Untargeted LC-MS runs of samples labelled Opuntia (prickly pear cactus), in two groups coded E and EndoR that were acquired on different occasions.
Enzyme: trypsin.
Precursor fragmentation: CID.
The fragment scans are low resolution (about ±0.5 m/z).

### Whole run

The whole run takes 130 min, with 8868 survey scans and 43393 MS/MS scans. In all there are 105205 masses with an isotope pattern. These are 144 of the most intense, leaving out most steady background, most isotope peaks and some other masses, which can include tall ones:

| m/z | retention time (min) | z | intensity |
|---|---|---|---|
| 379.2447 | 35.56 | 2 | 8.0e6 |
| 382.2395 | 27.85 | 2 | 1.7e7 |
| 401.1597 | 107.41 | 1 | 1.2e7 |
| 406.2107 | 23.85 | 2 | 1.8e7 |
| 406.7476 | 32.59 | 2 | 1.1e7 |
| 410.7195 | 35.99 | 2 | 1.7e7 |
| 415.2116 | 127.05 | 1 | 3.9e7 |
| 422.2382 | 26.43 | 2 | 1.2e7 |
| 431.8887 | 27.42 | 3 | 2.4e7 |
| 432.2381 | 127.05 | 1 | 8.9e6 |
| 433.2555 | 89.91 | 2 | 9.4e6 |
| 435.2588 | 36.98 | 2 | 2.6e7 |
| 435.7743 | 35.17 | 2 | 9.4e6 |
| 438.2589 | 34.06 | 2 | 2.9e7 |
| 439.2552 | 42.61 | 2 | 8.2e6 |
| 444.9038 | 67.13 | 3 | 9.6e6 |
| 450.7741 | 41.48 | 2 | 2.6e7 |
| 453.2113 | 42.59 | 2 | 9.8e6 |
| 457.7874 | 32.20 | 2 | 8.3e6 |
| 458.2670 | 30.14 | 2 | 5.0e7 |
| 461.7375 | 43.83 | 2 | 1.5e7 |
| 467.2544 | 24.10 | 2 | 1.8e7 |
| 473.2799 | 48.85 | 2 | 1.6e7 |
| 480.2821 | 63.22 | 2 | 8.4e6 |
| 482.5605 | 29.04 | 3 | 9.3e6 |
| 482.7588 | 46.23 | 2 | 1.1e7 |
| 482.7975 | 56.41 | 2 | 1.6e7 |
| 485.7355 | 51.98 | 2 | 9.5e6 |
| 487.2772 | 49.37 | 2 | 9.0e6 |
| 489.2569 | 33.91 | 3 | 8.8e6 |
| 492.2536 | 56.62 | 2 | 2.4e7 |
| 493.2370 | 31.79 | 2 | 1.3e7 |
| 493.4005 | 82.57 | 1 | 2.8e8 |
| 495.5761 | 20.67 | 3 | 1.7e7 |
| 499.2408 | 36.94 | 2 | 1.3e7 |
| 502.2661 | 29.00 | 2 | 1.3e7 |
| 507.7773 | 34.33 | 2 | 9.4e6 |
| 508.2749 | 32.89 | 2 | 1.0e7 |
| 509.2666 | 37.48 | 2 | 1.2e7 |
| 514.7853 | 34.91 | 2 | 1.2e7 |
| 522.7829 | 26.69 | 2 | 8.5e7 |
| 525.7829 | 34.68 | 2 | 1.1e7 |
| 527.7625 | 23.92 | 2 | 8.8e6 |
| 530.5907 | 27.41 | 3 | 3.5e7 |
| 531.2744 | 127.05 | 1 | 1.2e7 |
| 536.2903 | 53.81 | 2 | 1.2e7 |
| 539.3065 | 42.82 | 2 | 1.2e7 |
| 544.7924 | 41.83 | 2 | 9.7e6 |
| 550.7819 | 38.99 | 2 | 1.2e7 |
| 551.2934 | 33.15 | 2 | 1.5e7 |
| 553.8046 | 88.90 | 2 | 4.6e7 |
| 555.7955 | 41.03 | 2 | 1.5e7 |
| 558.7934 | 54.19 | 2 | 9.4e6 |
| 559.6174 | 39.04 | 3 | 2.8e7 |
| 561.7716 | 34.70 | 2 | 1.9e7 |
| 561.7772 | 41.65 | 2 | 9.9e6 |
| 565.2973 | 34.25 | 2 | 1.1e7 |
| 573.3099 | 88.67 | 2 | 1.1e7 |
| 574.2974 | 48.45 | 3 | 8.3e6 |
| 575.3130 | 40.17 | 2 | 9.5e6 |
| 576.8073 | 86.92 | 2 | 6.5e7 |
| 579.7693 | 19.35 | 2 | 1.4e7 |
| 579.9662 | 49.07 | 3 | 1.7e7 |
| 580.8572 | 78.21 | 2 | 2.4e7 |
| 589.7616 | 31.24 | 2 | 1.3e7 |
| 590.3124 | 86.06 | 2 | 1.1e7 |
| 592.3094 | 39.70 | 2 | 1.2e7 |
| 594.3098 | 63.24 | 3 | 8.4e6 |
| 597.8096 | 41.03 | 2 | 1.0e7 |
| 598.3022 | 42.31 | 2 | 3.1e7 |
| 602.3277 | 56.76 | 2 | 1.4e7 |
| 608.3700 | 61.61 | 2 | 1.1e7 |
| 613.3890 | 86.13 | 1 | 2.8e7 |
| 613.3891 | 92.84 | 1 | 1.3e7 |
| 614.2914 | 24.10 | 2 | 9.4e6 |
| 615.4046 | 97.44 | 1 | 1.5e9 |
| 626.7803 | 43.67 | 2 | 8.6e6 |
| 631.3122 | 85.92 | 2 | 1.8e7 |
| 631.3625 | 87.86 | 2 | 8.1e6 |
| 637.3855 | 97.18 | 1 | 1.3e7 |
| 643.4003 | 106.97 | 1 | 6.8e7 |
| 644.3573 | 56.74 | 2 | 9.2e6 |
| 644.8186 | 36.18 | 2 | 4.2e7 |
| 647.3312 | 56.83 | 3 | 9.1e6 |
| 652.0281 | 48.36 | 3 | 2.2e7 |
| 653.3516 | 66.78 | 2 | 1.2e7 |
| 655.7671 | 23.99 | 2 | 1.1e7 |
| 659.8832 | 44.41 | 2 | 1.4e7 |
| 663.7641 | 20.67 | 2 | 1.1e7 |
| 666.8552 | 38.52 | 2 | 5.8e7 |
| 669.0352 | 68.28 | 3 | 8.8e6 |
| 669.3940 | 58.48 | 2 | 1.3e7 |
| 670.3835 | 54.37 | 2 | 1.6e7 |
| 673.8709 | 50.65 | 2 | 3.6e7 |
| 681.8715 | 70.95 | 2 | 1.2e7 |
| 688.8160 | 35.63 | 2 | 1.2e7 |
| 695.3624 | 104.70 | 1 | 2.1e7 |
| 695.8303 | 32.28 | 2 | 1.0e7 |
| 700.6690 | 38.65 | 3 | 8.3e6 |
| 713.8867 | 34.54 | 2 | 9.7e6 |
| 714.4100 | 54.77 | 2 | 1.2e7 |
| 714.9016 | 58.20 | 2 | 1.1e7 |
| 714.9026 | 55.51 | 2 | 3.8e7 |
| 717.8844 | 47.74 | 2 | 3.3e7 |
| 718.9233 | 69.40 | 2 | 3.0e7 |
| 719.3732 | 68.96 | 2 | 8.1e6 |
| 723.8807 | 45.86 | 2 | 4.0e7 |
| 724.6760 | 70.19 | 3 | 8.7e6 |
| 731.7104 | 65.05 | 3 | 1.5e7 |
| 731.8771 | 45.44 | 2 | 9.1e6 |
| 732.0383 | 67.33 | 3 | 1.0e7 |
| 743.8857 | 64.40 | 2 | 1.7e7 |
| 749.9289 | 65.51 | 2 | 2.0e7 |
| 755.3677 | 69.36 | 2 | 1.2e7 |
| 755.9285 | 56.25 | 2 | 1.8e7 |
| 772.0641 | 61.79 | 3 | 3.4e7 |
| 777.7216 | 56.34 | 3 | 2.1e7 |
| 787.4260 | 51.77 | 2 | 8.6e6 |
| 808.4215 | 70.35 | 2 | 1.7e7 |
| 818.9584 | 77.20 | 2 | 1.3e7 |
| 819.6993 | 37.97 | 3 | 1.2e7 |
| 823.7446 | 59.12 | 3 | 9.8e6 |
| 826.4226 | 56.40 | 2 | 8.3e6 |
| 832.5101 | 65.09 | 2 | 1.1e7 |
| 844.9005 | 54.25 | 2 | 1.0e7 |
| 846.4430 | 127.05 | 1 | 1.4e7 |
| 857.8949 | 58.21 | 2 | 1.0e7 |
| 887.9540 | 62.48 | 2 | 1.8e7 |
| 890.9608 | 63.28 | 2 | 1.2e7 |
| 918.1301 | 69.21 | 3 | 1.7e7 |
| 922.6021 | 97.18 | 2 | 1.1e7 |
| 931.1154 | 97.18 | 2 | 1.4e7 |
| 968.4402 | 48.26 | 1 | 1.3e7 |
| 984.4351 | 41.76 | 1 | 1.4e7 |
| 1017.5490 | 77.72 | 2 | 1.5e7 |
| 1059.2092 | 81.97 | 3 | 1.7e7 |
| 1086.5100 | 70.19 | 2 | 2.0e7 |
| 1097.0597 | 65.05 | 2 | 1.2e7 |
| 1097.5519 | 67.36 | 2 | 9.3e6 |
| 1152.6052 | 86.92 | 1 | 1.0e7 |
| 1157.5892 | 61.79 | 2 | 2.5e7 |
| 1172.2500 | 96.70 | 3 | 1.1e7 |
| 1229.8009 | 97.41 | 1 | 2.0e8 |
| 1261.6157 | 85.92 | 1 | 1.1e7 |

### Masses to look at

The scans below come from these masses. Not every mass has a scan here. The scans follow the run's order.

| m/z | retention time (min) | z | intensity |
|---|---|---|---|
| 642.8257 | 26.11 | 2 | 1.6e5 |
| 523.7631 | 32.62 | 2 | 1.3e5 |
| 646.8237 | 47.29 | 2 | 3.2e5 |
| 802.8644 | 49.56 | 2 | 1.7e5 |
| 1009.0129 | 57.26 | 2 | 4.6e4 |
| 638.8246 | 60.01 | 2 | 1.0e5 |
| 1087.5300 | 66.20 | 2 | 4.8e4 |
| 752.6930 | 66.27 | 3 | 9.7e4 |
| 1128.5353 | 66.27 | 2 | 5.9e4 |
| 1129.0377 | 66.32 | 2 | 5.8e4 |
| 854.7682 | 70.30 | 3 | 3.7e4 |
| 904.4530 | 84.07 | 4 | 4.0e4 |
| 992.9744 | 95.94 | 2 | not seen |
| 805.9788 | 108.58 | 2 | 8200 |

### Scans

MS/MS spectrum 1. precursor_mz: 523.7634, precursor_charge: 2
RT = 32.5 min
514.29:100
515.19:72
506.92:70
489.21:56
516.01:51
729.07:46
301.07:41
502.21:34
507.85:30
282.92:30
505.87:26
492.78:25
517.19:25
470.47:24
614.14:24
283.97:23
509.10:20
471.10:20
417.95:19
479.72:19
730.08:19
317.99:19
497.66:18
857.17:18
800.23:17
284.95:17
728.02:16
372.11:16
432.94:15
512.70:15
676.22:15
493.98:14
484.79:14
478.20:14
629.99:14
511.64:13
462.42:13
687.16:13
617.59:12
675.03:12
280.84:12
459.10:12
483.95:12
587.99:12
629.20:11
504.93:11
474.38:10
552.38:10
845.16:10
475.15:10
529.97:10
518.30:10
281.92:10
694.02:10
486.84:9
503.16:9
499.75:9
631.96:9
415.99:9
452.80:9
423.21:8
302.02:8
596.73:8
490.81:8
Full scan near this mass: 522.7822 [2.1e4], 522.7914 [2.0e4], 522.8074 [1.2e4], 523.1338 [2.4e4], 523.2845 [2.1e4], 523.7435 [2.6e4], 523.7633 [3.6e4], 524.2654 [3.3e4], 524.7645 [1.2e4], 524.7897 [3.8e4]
Proposed peptide: (ac)-M(ox)EVVASAPGK, 99%
Annotated peaks: 514.29 precursor-H2O^2, 489.21 a4, 301.07 y3, 417.95 b3, 857.17 y9, 372.11 y4, 675.03 b6, 459.10 y5, 629.20 y7, 529.97 y6

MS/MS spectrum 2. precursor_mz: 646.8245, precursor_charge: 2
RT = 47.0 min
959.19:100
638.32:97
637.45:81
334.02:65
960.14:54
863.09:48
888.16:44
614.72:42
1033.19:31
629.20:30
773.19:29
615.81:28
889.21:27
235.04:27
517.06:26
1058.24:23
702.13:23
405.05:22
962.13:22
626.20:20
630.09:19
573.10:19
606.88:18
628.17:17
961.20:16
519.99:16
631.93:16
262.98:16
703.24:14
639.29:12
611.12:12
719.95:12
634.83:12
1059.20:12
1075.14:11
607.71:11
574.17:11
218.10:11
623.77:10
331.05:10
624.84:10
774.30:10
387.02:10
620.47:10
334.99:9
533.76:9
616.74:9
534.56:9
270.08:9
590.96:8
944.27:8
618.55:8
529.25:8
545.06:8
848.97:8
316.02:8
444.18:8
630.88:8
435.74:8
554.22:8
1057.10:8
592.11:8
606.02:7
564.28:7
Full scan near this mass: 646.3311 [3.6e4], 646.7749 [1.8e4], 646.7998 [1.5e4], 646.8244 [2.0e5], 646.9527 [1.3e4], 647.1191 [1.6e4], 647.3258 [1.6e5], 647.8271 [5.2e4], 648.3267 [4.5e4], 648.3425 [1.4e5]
Proposed peptide: M(ox)SVADAEELIAK, 99%
Annotated peaks: 959.19 y9, 637.45 precursor-H2O^2, 334.02 b3, 960.14 y9 isotope, 888.16 y8, 773.19 y7, 889.21 y8 isotope, 235.04 b2, 1058.24 y10, 702.13 y6, 405.05 b4, 962.13 b9, 573.10 y5, 519.99 b5, 719.95 b7, 1059.20 y10 isotope, 1075.14 b10, 218.10 y2, 331.05 y3, 774.30 y7 isotope, 387.02 b4-H2O or y7^2, 590.96 b6, 944.27 b9-H2O, 848.97 b8, 316.02 b3-H2O, 444.18 y4, 435.74 y8-H2O^2, 1057.10 b10-H2O, 564.28 y11-H2O^2

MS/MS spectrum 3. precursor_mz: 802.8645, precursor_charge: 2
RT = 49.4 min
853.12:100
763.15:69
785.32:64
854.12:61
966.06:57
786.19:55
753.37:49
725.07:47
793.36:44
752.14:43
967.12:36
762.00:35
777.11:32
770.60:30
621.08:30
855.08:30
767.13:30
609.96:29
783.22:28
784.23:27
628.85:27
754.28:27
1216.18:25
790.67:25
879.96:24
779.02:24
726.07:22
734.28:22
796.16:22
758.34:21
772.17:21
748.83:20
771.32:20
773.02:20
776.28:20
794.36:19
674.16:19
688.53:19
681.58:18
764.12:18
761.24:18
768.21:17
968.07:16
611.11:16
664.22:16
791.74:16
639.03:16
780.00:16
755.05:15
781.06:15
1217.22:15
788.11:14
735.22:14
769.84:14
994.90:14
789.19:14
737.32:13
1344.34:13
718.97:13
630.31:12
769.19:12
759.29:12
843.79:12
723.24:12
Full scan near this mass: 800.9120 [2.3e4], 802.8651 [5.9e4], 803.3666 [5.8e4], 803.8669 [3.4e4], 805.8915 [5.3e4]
Proposed peptide: M(ox)LQSYLGADC(cam)FQR, 99%
Annotated peaks: 853.12 y7, 854.12 y7 isotope, 966.06 y8, 725.07 y5, 793.36 precursor-H2O^2, 752.14 b6, 967.12 y8 isotope, 621.08 b5-H2O, 609.96 y4, 1216.18 y10, 879.96 b8, 779.02 y6-NH3, 726.07 y5 isotope, 796.16 y6, 639.03 b5, 780.00 y6-NH3 isotope, 1217.22 y10 isotope, 1344.34 y11

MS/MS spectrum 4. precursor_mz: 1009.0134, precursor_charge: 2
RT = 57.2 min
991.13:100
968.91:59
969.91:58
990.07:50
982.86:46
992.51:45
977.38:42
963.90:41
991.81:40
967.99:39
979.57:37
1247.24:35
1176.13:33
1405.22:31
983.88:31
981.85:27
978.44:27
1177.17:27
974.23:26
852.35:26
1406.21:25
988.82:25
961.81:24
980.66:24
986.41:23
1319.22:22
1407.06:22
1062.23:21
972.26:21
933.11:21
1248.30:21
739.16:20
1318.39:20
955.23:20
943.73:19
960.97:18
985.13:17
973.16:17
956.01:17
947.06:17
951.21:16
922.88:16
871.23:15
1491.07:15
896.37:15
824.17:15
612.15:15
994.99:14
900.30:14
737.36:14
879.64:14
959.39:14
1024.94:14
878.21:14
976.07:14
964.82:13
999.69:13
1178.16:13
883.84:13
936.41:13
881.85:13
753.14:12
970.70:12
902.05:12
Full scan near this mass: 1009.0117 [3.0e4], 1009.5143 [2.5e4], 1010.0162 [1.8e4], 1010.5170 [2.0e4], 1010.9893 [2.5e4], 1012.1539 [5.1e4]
Proposed peptide: SLIANLSAANC(cam)YNVEHLK, 99%
Annotated peaks: 1247.24 y10, 1176.13 y9, 1405.22 y12, 1177.17 y9 isotope, 852.35 y15^2, 1406.21 y12 isotope, 1062.23 y8, 1248.30 y10 isotope, 739.16 y6, 1318.39 y11, 955.23 b10, 824.17 b9-NH3, 612.15 b6, 999.69 precursor-H2O^2, 753.14 b8-NH3, 902.05 y7

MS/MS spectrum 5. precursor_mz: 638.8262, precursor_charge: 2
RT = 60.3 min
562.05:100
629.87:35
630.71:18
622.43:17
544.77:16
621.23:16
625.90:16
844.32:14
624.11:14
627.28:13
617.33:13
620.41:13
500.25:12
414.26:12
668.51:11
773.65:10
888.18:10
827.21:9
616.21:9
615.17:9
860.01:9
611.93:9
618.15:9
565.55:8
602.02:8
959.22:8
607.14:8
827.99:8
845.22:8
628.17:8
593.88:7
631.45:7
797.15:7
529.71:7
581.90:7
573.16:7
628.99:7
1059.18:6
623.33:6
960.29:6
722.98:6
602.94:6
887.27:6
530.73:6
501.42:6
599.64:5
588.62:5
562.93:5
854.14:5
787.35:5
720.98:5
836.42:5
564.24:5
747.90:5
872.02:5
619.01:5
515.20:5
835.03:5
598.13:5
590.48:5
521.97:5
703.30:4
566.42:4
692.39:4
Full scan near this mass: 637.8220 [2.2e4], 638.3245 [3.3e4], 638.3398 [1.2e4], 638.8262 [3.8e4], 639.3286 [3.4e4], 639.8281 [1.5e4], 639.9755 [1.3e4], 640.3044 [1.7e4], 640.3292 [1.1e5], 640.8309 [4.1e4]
Proposed peptide: MSVADAEELIAK, 90%
Annotated peaks: 629.87 precursor-H2O^2, 773.65 y7

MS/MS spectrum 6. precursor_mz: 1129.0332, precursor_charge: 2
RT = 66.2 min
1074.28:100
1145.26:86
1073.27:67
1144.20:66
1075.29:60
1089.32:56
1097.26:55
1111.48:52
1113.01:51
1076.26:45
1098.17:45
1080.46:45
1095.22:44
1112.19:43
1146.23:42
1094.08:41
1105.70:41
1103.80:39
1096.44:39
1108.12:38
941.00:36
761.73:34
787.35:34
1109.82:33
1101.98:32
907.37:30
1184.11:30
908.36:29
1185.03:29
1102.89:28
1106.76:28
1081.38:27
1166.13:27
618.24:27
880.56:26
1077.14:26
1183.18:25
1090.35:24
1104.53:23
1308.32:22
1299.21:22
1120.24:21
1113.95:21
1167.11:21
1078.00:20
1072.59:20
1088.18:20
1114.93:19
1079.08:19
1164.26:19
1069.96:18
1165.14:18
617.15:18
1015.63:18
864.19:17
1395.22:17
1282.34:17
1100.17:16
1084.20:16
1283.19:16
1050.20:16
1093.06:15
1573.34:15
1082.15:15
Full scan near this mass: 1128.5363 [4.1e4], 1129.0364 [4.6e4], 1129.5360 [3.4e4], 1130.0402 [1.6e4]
Proposed peptide: no confident match

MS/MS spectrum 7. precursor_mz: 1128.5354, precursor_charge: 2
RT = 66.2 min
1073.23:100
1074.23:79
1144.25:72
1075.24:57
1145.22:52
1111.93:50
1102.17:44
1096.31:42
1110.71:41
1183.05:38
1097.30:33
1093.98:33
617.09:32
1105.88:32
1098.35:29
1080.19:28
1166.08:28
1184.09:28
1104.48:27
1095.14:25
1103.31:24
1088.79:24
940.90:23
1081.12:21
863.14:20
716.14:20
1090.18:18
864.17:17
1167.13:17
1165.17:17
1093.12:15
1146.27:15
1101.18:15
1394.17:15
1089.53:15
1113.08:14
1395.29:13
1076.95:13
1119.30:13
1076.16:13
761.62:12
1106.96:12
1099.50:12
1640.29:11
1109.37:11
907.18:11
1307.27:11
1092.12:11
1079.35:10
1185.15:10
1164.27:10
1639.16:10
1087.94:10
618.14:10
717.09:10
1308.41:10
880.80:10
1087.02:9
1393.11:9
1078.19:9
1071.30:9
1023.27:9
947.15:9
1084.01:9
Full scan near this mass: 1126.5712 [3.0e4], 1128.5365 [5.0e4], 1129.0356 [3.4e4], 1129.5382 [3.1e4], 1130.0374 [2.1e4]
Proposed peptide: NSDVVEM(ox)ASYAPLFVNVNDR, 90%
Annotated peaks: 1073.23 y9, 1074.23 y9 isotope, 1144.25 y10, 1145.22 y10 isotope, 1183.05 b11, 617.09 y5, 1166.08 b11-NH3, 1184.09 b11 isotope, 863.14 y7, 716.14 y6, 1167.13 b11-NH3 isotope, 1165.17 b11-H2O, 1119.30 precursor-H2O^2, 1307.27 y11, 618.14 y5 isotope, 717.09 y6 isotope, 1308.41 y11 isotope, 1071.30 y19^2

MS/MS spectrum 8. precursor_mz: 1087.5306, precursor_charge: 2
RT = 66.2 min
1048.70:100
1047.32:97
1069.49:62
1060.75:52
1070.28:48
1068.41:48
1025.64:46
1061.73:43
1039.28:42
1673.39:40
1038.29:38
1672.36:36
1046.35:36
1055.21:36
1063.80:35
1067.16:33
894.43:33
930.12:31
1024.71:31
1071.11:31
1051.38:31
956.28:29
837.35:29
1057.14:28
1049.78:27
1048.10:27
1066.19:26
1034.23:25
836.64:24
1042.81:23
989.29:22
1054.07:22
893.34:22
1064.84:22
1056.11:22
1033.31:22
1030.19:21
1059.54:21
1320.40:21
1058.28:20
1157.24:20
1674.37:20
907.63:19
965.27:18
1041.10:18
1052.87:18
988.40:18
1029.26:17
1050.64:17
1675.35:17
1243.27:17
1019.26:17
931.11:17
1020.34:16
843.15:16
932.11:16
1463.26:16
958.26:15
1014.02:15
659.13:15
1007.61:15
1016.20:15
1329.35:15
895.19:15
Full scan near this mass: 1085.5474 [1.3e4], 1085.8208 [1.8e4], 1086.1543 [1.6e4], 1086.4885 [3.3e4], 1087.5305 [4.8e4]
Proposed peptide: DNSALPIAAYQVSGEYSM(ox)IK isolated at M+1, 50% / other, 50%
Annotated peaks: 1320.40 y11, 843.15 y7

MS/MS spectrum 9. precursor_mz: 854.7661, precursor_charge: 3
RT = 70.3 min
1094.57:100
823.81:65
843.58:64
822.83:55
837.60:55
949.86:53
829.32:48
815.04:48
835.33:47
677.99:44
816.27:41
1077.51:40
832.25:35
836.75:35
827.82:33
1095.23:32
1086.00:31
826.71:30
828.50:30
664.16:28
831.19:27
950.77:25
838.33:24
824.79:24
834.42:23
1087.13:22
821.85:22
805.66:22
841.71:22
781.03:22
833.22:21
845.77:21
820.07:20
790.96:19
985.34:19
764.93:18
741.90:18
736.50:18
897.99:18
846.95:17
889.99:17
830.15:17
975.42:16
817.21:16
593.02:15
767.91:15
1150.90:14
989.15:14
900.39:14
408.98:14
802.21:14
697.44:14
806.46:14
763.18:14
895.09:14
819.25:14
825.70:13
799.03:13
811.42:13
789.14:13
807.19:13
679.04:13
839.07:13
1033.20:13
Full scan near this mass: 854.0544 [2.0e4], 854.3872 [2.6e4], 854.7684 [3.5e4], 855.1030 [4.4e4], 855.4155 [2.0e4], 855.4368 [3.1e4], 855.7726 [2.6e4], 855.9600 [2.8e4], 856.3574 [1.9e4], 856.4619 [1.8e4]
Proposed peptide: NFLPGYHQVIQGEW(ox)NVAAIAYR, 65% / other, 35%
Annotated peaks: 1094.57 y19^2, 843.58 b14^2, 949.86 b16^2, 829.32 b7, 677.99 b12^2, 1077.51 b19^2, 830.15 b7 isotope, 900.39 b15^2, 697.44 y12^2

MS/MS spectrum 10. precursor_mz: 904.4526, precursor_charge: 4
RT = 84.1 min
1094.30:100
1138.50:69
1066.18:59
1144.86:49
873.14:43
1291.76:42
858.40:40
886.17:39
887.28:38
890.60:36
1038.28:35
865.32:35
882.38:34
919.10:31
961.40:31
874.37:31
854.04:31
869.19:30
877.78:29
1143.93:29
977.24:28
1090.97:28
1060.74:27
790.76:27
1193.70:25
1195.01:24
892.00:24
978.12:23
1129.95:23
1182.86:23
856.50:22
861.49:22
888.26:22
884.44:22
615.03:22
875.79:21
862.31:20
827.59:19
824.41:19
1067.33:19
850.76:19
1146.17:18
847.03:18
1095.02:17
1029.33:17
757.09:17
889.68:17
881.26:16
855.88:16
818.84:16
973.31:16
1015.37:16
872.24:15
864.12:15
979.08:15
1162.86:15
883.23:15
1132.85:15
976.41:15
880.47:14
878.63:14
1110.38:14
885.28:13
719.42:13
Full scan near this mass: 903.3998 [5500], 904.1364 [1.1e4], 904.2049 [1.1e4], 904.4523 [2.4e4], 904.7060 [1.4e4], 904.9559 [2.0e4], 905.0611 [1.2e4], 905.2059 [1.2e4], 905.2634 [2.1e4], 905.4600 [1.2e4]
Proposed peptide: no reliable match

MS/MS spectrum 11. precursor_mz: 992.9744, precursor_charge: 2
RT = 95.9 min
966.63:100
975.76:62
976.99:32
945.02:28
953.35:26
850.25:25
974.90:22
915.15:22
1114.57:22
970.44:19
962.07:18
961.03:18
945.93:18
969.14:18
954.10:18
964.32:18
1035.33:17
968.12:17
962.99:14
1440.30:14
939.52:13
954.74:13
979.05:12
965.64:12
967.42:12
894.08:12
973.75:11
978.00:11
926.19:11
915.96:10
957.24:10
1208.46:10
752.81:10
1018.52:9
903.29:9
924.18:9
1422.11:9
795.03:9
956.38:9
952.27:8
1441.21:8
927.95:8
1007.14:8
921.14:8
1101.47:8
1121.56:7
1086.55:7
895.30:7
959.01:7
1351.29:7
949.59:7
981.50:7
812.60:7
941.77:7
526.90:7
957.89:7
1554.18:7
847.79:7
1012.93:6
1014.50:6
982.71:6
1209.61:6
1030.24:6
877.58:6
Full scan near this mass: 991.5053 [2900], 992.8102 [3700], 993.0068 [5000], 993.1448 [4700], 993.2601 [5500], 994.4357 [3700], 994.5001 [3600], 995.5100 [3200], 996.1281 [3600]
Proposed peptide: DAVYDADDLLDEFATLAK, 60% / EGVAAETHATDGLLC(cam)ANQK, 5% / other, 35%
Annotated peaks, assuming the first: 877.58 y8-NH3

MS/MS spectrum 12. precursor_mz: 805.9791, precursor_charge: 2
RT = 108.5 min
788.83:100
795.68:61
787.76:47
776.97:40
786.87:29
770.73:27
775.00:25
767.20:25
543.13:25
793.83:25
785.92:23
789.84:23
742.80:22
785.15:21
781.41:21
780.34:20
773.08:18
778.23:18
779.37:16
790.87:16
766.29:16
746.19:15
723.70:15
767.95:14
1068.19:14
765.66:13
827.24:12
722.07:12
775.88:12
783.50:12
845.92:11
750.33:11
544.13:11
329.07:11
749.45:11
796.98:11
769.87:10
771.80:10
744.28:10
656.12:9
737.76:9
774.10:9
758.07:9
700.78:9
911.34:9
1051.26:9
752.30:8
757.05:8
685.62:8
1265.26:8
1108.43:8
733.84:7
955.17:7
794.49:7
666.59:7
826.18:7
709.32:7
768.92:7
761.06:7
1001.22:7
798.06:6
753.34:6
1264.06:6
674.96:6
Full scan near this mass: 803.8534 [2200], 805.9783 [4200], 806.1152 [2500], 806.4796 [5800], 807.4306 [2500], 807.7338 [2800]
Proposed peptide: DLVSSLVAGLLTIGPR, 90%
Annotated peaks: 767.20 b8-H2O, 543.13 y5, 785.15 b8, 544.13 y5 isotope, 329.07 y3, 796.98 precursor-H2O^2, 656.12 y6, 752.30 y7-NH3, 955.17 b10, 826.18 y8

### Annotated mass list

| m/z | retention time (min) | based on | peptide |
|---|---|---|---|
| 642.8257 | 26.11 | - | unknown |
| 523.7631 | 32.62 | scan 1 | (ac)-M(ox)EVVASAPGK |
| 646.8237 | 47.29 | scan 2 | M(ox)SVADAEELIAK |
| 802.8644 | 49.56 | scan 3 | M(ox)LQSYLGADC(cam)FQR |
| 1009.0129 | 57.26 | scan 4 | SLIANLSAANC(cam)YNVEHLK |
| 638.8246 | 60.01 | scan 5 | MSVADAEELIAK |
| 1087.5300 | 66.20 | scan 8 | DNSALPIAAYQVSGEYSM(ox)IK isolated at M+1 (uncertain) |
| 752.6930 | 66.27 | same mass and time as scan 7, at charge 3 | NSDVVEM(ox)ASYAPLFVNVNDR |
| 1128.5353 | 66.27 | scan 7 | NSDVVEM(ox)ASYAPLFVNVNDR |
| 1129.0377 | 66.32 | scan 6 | unknown |
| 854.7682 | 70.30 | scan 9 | NFLPGYHQVIQGEW(ox)NVAAIAYR (uncertain) |
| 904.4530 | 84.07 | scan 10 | unknown |
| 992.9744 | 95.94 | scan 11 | DAVYDADDLLDEFATLAK (uncertain) |
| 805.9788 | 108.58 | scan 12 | DLVSSLVAGLLTIGPR |